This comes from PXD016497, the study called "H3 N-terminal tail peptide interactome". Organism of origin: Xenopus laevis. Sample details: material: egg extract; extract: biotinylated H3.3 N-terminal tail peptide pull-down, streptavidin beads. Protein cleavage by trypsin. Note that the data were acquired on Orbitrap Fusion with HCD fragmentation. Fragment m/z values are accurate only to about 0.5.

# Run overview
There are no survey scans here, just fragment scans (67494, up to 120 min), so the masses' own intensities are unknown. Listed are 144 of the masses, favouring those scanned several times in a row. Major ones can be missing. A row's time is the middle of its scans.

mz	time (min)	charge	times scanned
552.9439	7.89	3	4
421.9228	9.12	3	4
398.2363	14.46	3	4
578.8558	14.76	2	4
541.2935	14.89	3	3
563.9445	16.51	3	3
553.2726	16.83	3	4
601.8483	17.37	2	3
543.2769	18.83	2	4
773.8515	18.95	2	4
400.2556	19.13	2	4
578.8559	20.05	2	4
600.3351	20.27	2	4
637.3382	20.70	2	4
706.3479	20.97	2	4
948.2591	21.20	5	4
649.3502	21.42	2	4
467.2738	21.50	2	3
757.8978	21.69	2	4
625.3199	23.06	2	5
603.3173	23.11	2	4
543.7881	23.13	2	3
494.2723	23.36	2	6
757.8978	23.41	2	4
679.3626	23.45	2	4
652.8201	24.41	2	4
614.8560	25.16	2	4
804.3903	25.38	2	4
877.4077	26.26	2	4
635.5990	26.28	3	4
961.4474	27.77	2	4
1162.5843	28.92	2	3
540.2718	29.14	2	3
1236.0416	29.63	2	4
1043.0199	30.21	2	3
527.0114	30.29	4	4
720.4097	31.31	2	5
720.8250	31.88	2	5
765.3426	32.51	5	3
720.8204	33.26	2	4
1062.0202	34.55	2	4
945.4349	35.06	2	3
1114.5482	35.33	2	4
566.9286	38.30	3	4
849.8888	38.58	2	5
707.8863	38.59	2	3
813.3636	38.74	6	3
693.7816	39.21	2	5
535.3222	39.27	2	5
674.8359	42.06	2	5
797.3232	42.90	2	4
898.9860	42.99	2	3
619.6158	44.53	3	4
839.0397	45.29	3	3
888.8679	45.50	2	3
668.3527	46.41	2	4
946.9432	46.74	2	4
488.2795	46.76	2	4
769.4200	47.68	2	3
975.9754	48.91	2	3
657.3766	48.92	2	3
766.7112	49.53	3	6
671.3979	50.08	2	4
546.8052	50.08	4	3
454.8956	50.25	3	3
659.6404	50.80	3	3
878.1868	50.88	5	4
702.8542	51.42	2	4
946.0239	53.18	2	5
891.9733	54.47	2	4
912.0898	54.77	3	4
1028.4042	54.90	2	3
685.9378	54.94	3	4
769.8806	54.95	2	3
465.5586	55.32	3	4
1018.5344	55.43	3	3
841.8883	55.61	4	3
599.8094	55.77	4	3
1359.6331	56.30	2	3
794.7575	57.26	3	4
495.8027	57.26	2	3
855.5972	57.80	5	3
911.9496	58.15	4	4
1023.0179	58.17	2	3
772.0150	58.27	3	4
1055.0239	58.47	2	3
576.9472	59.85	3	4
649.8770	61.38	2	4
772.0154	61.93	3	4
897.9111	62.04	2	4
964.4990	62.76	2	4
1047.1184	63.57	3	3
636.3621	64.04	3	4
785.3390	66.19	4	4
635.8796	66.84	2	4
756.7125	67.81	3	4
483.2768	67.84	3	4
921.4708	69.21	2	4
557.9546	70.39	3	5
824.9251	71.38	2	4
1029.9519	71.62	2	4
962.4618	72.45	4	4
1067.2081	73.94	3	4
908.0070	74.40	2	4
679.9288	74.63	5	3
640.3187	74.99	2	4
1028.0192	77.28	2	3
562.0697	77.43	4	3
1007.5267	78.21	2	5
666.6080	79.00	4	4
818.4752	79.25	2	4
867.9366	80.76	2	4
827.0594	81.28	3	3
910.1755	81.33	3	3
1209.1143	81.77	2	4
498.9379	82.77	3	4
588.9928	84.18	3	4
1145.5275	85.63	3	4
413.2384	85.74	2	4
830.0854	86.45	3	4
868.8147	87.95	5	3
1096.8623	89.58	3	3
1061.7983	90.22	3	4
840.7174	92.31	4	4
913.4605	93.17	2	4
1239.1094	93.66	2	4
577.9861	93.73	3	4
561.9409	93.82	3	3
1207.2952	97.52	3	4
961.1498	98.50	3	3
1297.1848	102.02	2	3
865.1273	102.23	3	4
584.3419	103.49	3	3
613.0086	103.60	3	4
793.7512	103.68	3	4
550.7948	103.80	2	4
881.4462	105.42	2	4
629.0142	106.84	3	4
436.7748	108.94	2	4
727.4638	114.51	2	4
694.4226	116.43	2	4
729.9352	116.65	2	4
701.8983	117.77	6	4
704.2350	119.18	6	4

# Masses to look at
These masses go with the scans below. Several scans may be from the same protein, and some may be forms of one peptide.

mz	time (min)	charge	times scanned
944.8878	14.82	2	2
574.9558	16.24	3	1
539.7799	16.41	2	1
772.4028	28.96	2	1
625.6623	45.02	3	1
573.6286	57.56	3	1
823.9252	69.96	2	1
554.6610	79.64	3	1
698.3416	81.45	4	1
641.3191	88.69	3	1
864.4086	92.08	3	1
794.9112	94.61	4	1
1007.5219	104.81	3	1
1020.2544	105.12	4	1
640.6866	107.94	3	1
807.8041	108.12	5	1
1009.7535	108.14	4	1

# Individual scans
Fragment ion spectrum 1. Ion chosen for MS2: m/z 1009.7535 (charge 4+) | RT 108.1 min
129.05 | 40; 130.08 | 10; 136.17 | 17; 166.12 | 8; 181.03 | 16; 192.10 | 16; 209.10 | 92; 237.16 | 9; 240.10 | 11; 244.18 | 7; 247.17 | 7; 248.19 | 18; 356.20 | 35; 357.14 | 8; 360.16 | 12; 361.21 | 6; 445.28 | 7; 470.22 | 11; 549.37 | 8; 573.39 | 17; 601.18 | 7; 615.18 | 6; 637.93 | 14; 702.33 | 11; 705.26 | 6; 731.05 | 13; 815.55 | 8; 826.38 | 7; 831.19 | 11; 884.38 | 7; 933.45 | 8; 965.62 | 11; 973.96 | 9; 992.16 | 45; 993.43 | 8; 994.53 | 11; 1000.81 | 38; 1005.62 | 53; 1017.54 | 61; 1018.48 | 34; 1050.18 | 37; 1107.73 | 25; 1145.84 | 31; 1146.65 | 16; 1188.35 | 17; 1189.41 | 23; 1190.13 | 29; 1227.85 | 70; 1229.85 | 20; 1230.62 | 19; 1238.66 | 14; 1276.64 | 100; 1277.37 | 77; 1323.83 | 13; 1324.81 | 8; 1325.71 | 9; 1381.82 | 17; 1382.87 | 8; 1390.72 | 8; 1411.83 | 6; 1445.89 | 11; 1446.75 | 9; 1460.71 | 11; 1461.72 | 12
Best match: AHFNMDESGLLTLDRVEAVFETVADEKPELESTLTK as its M+1 isotope, probability 90%
Peak identities: y2 (248.19), y5 (549.37), y9 (1017.54), y10(2+) (573.39), y11(2+) (637.93), y13 (1460.71), y13(2+) (731.05), y32(3+) (1189.41), y34(3+) (1276.64), b2 (209.10), b3 (356.20), b4 (470.22), b5 (601.18), b18(2+) (1000.81), b19(2+) (1050.18), b21(2+) (1188.35), b22(2+) (1238.66), b22(3+) (826.38), b24(2+) (1323.83), b26(2+) (1445.89), y1-H2O (129.05), y4-NH3 (445.28), b2-NH3 (192.10), b13-H2O (1411.83), b22-H2O(2+) (1229.85), y15(2+) or y22(3+) (831.19), y31(3+) or y10 (1145.84), b3 isotope (357.14), y9 isotope (1018.48)

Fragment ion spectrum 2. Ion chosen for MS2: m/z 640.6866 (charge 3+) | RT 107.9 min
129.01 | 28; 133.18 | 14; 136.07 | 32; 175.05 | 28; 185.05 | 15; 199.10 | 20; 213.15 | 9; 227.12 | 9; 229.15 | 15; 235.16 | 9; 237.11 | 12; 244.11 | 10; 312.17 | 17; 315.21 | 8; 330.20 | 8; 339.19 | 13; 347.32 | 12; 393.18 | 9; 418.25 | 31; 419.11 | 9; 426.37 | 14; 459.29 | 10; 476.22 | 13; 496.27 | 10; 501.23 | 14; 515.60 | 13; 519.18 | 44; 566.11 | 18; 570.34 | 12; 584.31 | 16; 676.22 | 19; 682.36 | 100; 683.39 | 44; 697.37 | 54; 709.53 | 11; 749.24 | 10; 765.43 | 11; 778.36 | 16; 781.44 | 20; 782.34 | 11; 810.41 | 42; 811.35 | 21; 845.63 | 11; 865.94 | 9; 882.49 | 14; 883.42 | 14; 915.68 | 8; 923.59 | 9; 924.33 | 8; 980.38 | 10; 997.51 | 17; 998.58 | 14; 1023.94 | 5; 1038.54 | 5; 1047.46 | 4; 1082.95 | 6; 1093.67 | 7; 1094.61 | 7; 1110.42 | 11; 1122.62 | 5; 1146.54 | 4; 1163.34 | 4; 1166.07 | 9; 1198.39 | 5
Best match: SPQLSAIIIDTVYTAATR, probability 99%
Peak identities: y1 (175.05), y3 (347.32), y4 (418.25), y5 (519.18), y6 (682.36), y7 (781.44), y8 (882.49), y9 (997.51), b2 (185.05), b4 (426.37), b6 (584.31), b7 (697.37), b8 (810.41), b9 (923.59), b10 (1038.54), b11(2+) (570.34), y3-NH3 (330.20), y5-H2O (501.23), y10-NH3 (1093.67), b5-NH3 (496.27), b11-NH3 (1122.62), imm(Y) (136.07), y4 isotope (419.11), y6 isotope (683.39), y7 isotope (782.34), b8 isotope (811.35), y9 isotope (998.58)

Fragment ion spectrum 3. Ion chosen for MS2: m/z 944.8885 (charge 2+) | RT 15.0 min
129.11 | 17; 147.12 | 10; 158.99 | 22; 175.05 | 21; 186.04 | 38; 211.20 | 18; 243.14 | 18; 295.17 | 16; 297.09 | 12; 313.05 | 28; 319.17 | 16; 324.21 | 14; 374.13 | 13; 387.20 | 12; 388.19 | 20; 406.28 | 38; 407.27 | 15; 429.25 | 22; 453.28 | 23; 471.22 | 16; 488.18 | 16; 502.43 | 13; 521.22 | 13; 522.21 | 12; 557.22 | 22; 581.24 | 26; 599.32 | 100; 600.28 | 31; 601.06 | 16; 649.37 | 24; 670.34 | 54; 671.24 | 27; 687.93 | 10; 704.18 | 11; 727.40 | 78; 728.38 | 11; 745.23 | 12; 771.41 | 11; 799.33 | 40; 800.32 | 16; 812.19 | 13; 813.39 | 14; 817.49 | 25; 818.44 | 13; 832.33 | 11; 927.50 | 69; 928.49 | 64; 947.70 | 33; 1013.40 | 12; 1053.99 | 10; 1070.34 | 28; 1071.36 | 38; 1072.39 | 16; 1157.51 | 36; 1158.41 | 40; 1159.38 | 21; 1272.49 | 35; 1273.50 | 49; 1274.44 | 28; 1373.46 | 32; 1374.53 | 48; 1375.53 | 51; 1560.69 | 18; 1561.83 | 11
Best match: GQGSWTDSGSNYQDSGSR, probability 99%
Peak identities: y1 (175.05), y3 (319.17), y4 (406.28), y5 (521.22), y6 (649.37), y7 (812.19), y9 (1013.40), y10 (1070.34), y11 (1157.51), y12 (1272.49), y13 (1373.46), b2 (186.04), b3 (243.14), y4-H2O (388.19), y14-H2O(2+) (771.41), b4-NH3 (313.05), b6-H2O (599.32), a5 (488.18), a7 (704.18), imm(W) (158.99), y4 isotope (407.27), b6-H2O isotope (600.28)

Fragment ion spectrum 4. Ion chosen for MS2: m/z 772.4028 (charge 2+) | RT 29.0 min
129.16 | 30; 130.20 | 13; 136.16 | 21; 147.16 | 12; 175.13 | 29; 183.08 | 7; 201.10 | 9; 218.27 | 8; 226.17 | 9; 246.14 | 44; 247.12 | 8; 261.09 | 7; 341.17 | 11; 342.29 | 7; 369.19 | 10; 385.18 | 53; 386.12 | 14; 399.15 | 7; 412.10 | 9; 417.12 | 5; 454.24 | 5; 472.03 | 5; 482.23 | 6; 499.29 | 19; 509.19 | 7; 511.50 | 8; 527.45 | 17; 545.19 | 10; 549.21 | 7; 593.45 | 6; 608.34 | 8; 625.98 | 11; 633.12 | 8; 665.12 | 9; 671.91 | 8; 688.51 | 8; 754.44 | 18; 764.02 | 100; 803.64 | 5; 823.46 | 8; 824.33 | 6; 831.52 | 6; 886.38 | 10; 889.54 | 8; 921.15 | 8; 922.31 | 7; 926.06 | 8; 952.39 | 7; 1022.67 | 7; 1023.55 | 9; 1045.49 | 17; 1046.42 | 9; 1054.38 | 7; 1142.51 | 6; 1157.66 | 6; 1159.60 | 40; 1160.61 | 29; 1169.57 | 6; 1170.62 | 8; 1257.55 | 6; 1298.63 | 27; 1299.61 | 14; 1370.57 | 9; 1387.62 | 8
Best match: RLDNPQVQAFEAR, probability 99%
Peak identities: y1 (175.13), y2 (246.14), y5 (593.45), y9 (1045.49), y10 (1159.60), y12 (1387.62), b3 (385.18), b4 (499.29), b7 (823.46), b9 (1022.67), b10 (1169.57), b11 (1298.63), y10-NH3 (1142.51), y11-NH3 (1257.55), y12-NH3 (1370.57), b4-NH3 (482.23), a1 (129.16), b3 isotope (386.12), y9 isotope (1046.42), y10 isotope (1160.61), b11 isotope (1299.61)

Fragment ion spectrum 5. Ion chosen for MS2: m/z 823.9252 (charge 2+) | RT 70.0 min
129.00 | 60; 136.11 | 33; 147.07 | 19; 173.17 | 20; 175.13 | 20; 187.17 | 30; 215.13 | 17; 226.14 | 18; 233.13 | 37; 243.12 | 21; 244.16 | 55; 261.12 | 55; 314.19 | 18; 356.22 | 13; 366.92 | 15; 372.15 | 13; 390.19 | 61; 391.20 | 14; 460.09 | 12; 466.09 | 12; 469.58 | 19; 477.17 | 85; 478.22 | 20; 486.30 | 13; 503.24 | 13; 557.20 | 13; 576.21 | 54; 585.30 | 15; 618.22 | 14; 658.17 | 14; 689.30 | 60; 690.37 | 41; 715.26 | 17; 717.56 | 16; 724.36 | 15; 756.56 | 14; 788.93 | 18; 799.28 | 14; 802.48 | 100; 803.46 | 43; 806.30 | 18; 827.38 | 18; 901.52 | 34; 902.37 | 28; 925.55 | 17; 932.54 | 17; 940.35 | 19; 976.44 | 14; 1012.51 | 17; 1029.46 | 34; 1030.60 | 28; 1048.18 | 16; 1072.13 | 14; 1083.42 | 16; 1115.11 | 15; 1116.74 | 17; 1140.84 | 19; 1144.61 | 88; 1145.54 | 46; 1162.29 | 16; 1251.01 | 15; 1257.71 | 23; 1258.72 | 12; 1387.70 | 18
Best match: MEEIDQVILVGGSTR, probability 99%
Peak identities: y1 (175.13), y5 (477.17), y6 (576.21), y7 (689.30), y8 (802.48), y9 (901.52), y10 (1029.46), y11 (1144.61), y12 (1257.71), b2 (261.12), b3 (390.19), b4 (503.24), b5 (618.22), y10-NH3 (1012.51), b2-H2O (243.12), b3-H2O (372.15), b7-H2O (827.38), b8-H2O (940.35), a2 (233.13), b3 isotope (391.20), y5 isotope (478.22), y8 isotope (803.46), y10 isotope (1030.60), y11 isotope (1145.54), y12 isotope (1258.72)

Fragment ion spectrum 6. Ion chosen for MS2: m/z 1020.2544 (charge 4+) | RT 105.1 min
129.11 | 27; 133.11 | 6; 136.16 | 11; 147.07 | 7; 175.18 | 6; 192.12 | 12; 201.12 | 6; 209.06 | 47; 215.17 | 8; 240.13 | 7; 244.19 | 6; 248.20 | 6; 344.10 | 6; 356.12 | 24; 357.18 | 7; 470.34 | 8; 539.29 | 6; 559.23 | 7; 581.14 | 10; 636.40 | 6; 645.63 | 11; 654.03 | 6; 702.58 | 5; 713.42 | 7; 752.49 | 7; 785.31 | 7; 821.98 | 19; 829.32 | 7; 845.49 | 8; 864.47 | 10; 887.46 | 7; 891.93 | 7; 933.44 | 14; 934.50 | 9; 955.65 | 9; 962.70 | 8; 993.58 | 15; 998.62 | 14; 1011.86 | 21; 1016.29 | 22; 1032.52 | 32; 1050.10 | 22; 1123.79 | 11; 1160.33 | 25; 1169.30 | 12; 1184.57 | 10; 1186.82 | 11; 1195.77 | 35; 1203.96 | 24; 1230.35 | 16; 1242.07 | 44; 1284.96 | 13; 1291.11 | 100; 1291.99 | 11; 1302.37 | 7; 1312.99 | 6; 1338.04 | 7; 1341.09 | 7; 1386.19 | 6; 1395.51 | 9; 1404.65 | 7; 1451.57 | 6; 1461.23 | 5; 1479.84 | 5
Best match: AHFNMDESGLLTLDRVEAVFETVVDEKPEQESTLTK, probability 90%
Peak identities: y1 (147.07), y2 (248.20), y9 (1032.52), y10(2+) (581.14), y11(2+) (645.63), y12 (1404.65), y13(2+) (752.49), y32(3+) (1203.96), y33(3+) (1242.07), y34(3+) (1291.11), b2 (209.06), b3 (356.12), b4 (470.34), b19(2+) (1050.10), b20(2+) (1123.79), b25(2+) (1395.51), y1-H2O (129.11), y3-NH3 (344.10), y26-H2O(2+) (1479.84), b25-H2O(2+) (1386.19), y10 or y31(3+) (1160.33), b3 isotope (357.18)

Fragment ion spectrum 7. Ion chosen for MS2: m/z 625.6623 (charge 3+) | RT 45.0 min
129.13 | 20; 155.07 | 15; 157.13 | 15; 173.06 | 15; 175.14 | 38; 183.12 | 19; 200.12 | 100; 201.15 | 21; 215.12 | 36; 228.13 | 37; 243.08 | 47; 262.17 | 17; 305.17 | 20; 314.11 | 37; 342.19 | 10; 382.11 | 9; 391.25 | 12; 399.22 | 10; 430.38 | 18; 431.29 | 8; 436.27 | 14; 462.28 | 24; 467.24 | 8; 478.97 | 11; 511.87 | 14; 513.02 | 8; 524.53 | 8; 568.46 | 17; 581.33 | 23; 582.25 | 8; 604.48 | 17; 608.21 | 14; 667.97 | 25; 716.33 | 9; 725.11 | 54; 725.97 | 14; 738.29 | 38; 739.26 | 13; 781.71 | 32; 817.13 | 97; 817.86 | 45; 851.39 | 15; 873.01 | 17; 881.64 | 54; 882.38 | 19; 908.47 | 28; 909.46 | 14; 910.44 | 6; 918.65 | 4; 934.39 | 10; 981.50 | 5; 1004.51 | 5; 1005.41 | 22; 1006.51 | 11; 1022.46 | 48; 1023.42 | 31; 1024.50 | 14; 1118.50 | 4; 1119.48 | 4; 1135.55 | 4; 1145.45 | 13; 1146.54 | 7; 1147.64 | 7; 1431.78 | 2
Best match: IEAINQAIANEYDVRR, probability 99%
Peak identities: y1 (175.14), y3 (430.38), y8 (1022.46), y8(2+) (511.87), y9 (1135.55), y9(2+) (568.46), y11(2+) (667.97), y12(2+) (725.11), y13(2+) (781.71), y14(2+) (817.13), y15(2+) (881.64), b2 (243.08), b3 (314.11), b15(2+) (851.39), y7-NH3 (934.39), y7-H2O(2+) (467.24), y8-H2O (1004.51), y8-NH3 (1005.41), y9-NH3 (1118.50), y12-NH3 (1431.78), a2 (215.12), a4 (399.22), y12-NH3(2+) or y12-H2O(2+) (716.33), y8-NH3 isotope (1006.51), y8 isotope (1023.42)

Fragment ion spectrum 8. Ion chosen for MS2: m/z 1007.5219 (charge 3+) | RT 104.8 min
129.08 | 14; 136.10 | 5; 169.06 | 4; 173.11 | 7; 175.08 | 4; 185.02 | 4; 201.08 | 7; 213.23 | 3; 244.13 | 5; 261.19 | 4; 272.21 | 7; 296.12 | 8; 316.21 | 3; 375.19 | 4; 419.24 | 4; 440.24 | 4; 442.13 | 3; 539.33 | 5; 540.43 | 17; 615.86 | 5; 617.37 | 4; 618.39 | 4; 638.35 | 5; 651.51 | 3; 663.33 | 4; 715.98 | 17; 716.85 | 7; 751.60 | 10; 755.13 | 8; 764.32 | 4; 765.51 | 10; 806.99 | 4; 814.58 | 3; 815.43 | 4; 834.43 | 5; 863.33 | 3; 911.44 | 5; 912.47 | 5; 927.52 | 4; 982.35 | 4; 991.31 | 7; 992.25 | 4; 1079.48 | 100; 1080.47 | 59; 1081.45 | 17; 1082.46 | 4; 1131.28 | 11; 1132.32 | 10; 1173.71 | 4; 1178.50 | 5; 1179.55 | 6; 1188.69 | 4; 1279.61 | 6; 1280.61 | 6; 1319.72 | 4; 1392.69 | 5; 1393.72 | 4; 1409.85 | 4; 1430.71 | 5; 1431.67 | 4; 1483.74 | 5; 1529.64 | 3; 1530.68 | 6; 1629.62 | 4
Best match: SLAEDFAEQPVKDVVITVPAFFNQAER, probability 99%
Peak identities: y1 (175.08), y3 (375.19), y5 (617.37), y6 (764.32), y7 (911.44), y8 (982.35), y9 (1079.48), y9(2+) (540.43), y10 (1178.50), y11 (1279.61), y12 (1392.69), y21(2+) (1179.55), b2 (201.08), b3 (272.21), b6 (663.33), b8 (863.33), b9 (991.31), b13 (1430.71), b13(2+) (715.98), b14 (1529.64), b14(2+) (765.51), a2 (173.11), a3 (244.13), b9 isotope (992.25), y9 isotope (1080.47), y11 isotope (1280.61), y12 isotope (1393.72), b13 isotope (1431.67)

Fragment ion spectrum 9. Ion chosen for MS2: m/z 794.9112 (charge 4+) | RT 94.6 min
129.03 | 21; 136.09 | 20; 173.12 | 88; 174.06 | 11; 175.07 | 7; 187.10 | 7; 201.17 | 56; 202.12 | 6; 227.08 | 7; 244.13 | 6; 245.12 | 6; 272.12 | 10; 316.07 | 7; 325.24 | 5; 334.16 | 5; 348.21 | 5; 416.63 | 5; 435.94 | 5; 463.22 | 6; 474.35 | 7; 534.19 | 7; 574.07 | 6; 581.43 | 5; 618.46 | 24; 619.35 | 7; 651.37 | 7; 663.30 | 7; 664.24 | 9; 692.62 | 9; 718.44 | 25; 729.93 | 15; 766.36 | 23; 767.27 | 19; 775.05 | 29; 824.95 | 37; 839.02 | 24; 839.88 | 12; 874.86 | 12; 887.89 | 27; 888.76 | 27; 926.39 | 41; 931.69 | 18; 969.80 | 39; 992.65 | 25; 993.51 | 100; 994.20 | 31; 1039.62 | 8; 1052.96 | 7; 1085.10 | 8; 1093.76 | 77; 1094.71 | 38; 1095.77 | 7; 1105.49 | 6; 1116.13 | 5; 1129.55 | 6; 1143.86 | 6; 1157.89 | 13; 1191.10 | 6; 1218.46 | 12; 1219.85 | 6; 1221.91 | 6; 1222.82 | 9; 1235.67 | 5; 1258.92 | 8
Compared with scan 8, the neutral mass is about 156.07 Da heavier. Recurring here: scan 8's b2, b3 and b6. Moved by the same mass, divided by the ion's charge: that scan's y9 to 1235.67 (y10 here), y9(2+) to 618.46 (y10(2+) here).
Best match: SLAEDFAEQPVKDVVITVPAFFNQAERR, probability 99%
Peak identities: y8(2+) (534.19), y10 (1235.67), y10(2+) (618.46), y12(2+) (718.44), y13(2+) (775.05), y14(2+) (824.95), y16(2+) (931.69), y17(3+) (664.24), y19(2+) (1093.76), y20(2+) (1157.89), y22(3+) (839.02), y23(3+) (887.89), y24(3+) (926.39), b2 (201.17), b3 (272.12), b6 (663.30), y10-NH3 (1218.46), a2 (173.12), a3 (244.13), y19-NH3(2+) or y19-H2O(2+) (1085.10)

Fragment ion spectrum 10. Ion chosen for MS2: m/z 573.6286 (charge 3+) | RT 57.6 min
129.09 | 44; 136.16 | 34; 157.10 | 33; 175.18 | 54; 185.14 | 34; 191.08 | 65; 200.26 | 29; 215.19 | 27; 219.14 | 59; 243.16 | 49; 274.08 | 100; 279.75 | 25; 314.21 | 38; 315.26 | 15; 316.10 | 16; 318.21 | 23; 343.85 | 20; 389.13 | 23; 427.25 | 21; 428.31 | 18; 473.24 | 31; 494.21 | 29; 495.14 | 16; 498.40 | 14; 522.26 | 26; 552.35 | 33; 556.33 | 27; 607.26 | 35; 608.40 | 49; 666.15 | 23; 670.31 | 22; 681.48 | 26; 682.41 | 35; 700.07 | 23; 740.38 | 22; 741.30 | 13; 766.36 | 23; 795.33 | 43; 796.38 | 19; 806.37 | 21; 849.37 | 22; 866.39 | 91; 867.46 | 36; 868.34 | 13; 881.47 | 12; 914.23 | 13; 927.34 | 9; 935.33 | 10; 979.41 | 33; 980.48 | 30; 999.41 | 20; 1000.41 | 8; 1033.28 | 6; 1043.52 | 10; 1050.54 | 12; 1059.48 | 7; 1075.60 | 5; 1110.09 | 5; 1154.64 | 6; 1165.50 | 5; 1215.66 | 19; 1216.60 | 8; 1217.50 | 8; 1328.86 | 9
Relative to scan 7, this peptide measures about 156.10 Da lighter. The peaks in common include that scan's b2, b3 and y1. Moved by the same mass: that scan's y3 to 274.08 (y2 here), y8 to 866.39 (y7 here), y9 to 979.41 (y8 here).
Best match: IEAINQAIANEYDVR, probability 99%
Peak identities: y1 (175.18), y2 (274.08), y3 (389.13), y4 (552.35), y5 (681.48), y6 (795.33), y7 (866.39), y8 (979.41), y9 (1050.54), b2 (243.16), b3 (314.21), b4 (427.25), b7 (740.38), b12(2+) (666.15), y1-H2O (157.10), y7-NH3 (849.37), a2 (215.19), imm(Y) (136.16), b7 isotope (741.30), y6 isotope (796.38), y7 isotope (867.46)

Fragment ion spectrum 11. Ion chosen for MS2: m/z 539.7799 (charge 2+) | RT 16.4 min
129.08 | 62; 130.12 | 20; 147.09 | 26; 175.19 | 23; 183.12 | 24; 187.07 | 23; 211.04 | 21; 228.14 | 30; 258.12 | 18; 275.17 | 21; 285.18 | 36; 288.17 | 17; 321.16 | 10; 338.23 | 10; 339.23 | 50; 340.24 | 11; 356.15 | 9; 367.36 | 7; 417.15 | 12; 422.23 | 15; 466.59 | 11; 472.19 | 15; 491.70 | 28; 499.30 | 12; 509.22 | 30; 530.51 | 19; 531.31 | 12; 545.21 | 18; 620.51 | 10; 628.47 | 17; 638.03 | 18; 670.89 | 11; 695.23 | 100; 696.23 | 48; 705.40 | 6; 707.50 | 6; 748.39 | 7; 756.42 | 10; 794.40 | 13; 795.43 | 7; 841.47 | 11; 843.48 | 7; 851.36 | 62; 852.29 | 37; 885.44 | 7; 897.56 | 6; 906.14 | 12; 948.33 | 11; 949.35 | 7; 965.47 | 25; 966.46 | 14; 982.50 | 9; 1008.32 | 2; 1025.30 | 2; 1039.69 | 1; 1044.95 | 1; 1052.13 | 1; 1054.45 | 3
Best match: LNGVGESFQK, probability 99%
Peak identities: y1 (147.09), y2 (275.17), y3 (422.23), y4 (509.22), y6 (695.23), y7 (794.40), y8 (851.36), y9 (965.47), b2 (228.14), b3 (285.18), y1-H2O (129.08), y2-NH3 (258.12), y6-H2O(2+) (339.23), b2-NH3 (211.04), b4-NH3 (367.36), a4 (356.15), y6 isotope (696.23), y7 isotope (795.43), y8 isotope (852.29), y9 isotope (966.46)

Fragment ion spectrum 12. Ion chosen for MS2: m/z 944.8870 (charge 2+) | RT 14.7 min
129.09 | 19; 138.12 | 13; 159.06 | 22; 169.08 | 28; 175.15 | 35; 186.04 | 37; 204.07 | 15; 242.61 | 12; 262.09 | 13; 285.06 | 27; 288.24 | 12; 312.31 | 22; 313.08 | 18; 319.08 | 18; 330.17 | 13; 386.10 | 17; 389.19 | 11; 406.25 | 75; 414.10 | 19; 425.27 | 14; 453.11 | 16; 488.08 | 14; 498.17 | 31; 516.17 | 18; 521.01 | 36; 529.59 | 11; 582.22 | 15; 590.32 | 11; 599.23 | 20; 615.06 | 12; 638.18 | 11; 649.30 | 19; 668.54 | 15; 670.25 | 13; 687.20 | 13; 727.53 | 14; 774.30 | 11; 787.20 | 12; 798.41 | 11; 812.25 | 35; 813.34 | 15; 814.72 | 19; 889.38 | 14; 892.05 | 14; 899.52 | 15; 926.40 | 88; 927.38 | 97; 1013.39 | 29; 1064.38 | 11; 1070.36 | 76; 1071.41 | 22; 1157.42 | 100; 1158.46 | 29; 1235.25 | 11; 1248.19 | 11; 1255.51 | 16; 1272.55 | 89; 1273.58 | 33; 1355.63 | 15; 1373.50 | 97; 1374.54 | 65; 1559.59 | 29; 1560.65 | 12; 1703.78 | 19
Same precursor as scan 3 and at about the same time. The peaks in common include that scan's y5, y6, y7, y9, y10, y11, y12 and y13.
Best match: GQGSWTDSGSNYQDSGSR, probability 99%
Peak identities: y1 (175.15), y2 (262.09), y3 (319.08), y4 (406.25), y5 (521.01), y6 (649.30), y7 (812.25), y8 (926.40), y9 (1013.39), y10 (1070.36), y11 (1157.42), y12 (1272.55), y13 (1373.50), y13(2+) (687.20), y14 (1559.59), y16 (1703.78), b2 (186.04), b4 (330.17), b5 (516.17), y4-NH3 (389.19), y12-NH3 (1255.51), b2-NH3 (169.08), b5-H2O (498.17), b6-H2O (599.23), a5 (488.08), imm(W) (159.06), y7 isotope (813.34), y10 isotope (1071.41), y11 isotope (1158.46), y12 isotope (1273.58), y13 isotope (1374.54), y14 isotope (1560.65)

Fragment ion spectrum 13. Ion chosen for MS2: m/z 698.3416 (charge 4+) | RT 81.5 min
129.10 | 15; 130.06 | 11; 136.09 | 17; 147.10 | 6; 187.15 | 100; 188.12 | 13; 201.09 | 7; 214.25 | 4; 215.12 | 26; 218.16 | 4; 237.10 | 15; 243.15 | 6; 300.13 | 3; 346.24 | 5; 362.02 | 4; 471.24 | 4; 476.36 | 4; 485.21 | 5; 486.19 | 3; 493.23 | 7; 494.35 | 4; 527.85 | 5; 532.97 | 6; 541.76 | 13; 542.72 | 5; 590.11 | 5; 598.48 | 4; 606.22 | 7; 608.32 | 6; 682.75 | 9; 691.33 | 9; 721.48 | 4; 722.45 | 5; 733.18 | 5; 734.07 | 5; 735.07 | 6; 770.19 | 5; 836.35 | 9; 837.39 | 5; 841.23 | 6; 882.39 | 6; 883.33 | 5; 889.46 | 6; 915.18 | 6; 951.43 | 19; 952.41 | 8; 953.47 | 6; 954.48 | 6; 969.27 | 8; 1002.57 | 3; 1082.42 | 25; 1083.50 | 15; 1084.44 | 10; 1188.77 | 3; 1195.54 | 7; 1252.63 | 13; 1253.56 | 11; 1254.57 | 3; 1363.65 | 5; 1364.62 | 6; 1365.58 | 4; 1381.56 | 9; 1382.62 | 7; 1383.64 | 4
Best match: TILSANNDHMAQIEGLMDDIDFKAK, probability 99%
Peak identities: y1 (147.10), y2 (218.16), y3 (346.24), y4 (493.23), y5 (608.32), y6 (721.48), y7 (836.35), y8 (951.43), y9 (1082.42), y10 (1195.54), y11 (1252.63), y12 (1381.56), y12(2+) (691.33), b2 (215.12), y1-H2O (129.10), y2-NH3 (201.09), y12-NH3 (1364.62), a2 (187.15), a3 (300.13), y9(2+) or y14(3+) (541.76), y12-NH3(2+) or y12-H2O(2+) (682.75), b18-H2O(2+) or b18-NH3(2+) (969.27), y7 isotope (837.39), y8 isotope (952.41), y9 isotope (1083.50), y11 isotope (1253.56), y12-NH3 isotope (1365.58), y12 isotope (1382.62)

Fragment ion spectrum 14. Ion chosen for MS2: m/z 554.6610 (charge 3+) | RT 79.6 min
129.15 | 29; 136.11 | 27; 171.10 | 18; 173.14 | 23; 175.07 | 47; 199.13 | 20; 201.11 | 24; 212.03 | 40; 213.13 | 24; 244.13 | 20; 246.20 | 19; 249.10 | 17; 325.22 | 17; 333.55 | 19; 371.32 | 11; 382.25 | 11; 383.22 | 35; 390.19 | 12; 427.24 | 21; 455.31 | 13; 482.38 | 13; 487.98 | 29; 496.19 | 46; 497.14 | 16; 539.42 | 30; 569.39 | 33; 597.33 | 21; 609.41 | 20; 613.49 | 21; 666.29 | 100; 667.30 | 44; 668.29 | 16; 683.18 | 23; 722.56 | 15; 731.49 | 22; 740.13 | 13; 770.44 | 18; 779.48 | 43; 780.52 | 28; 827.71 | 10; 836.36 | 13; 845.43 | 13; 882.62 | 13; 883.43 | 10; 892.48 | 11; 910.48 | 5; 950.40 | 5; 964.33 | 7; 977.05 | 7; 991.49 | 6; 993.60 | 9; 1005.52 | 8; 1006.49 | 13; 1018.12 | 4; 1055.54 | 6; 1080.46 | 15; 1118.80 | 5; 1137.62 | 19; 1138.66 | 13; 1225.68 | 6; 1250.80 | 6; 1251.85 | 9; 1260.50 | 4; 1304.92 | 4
Best match: LSPNLGSTLIGILHAR, probability 99%
Peak identities: y1 (175.07), y2 (246.20), y3 (383.22), y4 (496.19), y5 (609.41), y6 (666.29), y7 (779.48), y7(2+) (390.19), y8 (892.48), y9 (993.60), y11 (1137.62), y11(2+) (569.39), y12 (1250.80), y13(2+) (683.18), y14(2+) (731.49), b2 (201.11), b8 (770.44), y14-H2O(2+) (722.56), a2 (173.14), y4 isotope (497.14), y6 isotope (667.30), y7 isotope (780.52), y11 isotope (1138.66)

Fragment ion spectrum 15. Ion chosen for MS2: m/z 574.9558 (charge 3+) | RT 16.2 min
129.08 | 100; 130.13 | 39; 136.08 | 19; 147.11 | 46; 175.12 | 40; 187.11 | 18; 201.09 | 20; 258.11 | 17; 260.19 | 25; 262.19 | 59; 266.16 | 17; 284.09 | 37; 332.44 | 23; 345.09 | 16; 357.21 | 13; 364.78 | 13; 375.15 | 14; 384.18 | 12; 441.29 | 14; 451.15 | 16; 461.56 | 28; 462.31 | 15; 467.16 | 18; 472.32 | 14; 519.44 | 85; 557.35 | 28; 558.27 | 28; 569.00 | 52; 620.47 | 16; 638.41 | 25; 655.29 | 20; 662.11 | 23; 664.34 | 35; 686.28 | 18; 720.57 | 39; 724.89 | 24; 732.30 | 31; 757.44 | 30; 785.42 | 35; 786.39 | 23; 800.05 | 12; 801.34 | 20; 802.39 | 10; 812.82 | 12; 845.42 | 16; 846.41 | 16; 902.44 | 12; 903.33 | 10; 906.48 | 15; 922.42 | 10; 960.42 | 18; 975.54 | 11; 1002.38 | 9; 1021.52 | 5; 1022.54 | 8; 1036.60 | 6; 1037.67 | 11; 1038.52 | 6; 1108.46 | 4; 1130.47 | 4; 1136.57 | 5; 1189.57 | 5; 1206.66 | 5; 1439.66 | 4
Best match: KEQDGEGSEVFKELK, probability 98%
Peak identities: y1 (147.11), y2 (260.19), y5 (664.34), y9 (1036.60), b2 (258.11), b5 (558.27), b9 (960.42), b11 (1206.66), b13(2+) (732.30), y1-H2O (129.08), b11-NH3 (1189.57), p-H2O(3+) (569.00)

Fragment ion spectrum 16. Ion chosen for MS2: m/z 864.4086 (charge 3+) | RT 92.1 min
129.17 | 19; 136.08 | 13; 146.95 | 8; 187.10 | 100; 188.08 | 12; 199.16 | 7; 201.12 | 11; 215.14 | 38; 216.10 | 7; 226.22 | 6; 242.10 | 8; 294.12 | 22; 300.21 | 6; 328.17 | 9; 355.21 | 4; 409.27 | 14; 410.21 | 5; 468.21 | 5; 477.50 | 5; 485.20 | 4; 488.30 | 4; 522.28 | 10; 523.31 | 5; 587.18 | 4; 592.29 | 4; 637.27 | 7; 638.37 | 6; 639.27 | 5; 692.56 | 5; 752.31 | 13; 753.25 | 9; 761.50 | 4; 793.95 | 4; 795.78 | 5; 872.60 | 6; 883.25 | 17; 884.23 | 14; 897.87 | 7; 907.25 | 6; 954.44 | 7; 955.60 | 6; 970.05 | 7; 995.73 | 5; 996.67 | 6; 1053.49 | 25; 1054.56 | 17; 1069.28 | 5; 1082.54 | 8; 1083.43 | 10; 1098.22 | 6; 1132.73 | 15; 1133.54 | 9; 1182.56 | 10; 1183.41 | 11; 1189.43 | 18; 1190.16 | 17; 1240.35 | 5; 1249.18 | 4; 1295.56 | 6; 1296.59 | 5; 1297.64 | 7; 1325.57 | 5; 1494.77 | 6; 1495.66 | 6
Compared with scan 13, this peptide measures about 199.13 Da lighter. The peaks in common include that scan's b2. Moved by the same mass: that scan's y4 to 294.12 (y2 here), y5 to 409.27 (y3 here), y6 to 522.28 (y4 here), y7 to 637.27 (y5 here), y8 to 752.31 (y6 here).
Best match: TILSANNDHMAQIEGLMDDIDFK, probability 99%
Peak identities: y2 (294.12), y3 (409.27), y4 (522.28), y5 (637.27), y6 (752.31), y7 (883.25), y9 (1053.49), y10 (1182.56), y11 (1295.56), y13 (1494.77), y17(2+) (996.67), y20(2+) (1132.73), y21(2+) (1189.43), b2 (215.14), b3 (328.17), y1-H2O (129.17), b5-H2O (468.21), a2 (187.10), a3 (300.21), b20-H2O(2+) or b20-NH3(2+) (1083.43), y3 isotope (410.21), y9 isotope (1054.56), y13 isotope (1495.66)

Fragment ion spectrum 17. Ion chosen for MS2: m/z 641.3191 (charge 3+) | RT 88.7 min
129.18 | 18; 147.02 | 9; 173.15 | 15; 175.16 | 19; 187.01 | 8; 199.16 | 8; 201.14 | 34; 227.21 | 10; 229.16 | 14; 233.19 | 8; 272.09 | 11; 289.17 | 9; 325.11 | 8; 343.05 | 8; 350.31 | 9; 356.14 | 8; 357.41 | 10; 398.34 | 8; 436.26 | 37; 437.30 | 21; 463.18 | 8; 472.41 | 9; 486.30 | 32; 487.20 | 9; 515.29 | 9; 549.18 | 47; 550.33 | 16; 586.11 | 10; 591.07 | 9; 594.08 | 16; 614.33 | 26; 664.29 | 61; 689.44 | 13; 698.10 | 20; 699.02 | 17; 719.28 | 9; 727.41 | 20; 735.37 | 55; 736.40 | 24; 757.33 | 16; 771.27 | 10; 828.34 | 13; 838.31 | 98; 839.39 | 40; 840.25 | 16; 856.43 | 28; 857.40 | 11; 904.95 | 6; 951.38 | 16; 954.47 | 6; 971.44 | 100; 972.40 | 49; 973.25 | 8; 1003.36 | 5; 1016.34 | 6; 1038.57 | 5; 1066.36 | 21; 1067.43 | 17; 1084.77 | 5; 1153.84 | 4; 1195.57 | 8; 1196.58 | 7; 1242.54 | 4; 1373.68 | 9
Best match: VTRQELEDLCADLFNR, probability 99%
Peak identities: y1 (175.16), y2 (289.17), y3 (436.26), y4 (549.18), y5 (664.29), y6 (735.37), y7 (838.31), y8 (951.38), y9 (1066.36), y10 (1195.57), y12(2+) (719.28), b2 (201.14), b5 (614.33), b6 (727.41), b7 (856.43), b8 (971.44), b8(2+) (486.30), b10(2+) (594.08), b12 (1373.68), y2-NH3 (272.09), b8-NH3 (954.47), a2 (173.15), y4 isotope (550.33), y6 isotope (736.40), y7 isotope (839.39), b7 isotope (857.40), b8 isotope (972.40), y9 isotope (1067.43), y10 isotope (1196.58)

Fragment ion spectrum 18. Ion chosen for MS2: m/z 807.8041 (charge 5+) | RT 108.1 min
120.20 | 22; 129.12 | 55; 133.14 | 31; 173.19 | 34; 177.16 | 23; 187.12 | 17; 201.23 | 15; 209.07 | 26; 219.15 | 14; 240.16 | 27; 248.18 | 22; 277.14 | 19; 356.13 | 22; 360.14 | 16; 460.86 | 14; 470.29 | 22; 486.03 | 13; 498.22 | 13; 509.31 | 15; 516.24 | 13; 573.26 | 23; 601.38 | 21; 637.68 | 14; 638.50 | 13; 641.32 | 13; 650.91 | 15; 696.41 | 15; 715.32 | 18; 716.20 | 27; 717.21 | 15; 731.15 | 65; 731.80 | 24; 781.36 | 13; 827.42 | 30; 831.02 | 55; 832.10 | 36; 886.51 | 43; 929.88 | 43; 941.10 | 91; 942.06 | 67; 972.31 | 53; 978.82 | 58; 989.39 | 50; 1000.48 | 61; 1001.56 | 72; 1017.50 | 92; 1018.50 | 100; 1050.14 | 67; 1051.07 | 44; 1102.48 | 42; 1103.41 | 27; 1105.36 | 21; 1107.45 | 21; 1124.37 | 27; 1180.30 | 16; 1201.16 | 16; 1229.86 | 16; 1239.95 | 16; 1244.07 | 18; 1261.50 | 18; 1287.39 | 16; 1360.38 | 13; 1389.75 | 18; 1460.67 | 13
Best match: AHFNMDESGLLTLDRVEAVFETVADEKPELESTLTK, probability 99%
Peak identities: y2 (248.18), y8(2+) (460.86), y9 (1017.50), y9(2+) (509.31), y12 (1389.75), y13 (1460.67), y13(2+) (731.15), y18(2+) (1018.50), y24(2+) (1360.38), y25(3+) (941.10), y26(3+) (978.82), y30(3+) (1107.45), b2 (209.07), b3 (356.13), b4 (470.29), b5 (601.38), b6 (716.20), b9 (989.39), b10 (1102.48), b13(2+) (715.32), b18(2+) (1000.48), b19(2+) (1050.14), y1-H2O (129.12), b7-H2O (827.42), b9-NH3 (972.31), b22-H2O(2+) (1229.86), y10(2+) or a5 (573.26), y15(2+) or y22(3+) (831.02), imm(F) (120.20), b6 isotope (717.21), b10 isotope (1103.41)

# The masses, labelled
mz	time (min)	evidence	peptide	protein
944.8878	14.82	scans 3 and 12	GQGSWTDSGSNYQDSGSR	Protein FAM98A (A0A1L8G7P0)
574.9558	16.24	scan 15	KEQDGEGSEVFKELK	Protein FAM98A (A0A1L8G7P0)
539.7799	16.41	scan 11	LNGVGESFQK	hyou1
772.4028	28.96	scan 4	RLDNPQVQAFEAR	hyou1
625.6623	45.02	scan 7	IEAINQAIANEYDVRR	Protein FAM98A (A0A1L8G7P0)
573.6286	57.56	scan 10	IEAINQAIANEYDVR	Protein FAM98A (A0A1L8G7P0)
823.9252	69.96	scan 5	MEEIDQVILVGGSTR	a variant or close relative of hyou1
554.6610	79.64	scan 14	LSPNLGSTLIGILHAR	tex10.S
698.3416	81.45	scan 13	TILSANNDHMAQIEGLMDDIDFKAK	hyou1
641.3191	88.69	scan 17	VTRQELEDLCADLFNR	hyou1
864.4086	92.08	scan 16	TILSANNDHMAQIEGLMDDIDFK	hyou1
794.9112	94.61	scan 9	SLAEDFAEQPVKDVVITVPAFFNQAERR	hyou1
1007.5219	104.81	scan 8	SLAEDFAEQPVKDVVITVPAFFNQAER	hyou1
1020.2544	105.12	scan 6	AHFNMDESGLLTLDRVEAVFETVVDEKPEQESTLTK	a variant or close relative of hyou1
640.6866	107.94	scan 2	SPQLSAIIIDTVYTAATR	tex10.S
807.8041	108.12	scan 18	AHFNMDESGLLTLDRVEAVFETVADEKPELESTLTK	hyou1
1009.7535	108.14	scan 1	AHFNMDESGLLTLDRVEAVFETVADEKPELESTLTK as its M+1 isotope	hyou1

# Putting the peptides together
- Scans 1, 4, 5, 6, 8, 9, 11, 13, 16, 17 and 18: 10 peptides of Hypoxia up-regulated protein 1 (hyou1, Q566I3) or of its close relatives.
- Scans 2 and 14: 2 peptides of Testis expressed 10 S homeolog isoform X1 (tex10.S, A0A8J1L3I4). These scans cover residues 588-605 and 667-682 of its 982 residues.
- Scans 3, 7, 10, 12 and 15: 4 peptides of Protein FAM98A (LOC108716684, A0A1L8G7P0). These scans cover residues 133-147, 204-219 and 377-394 of its 544 residues.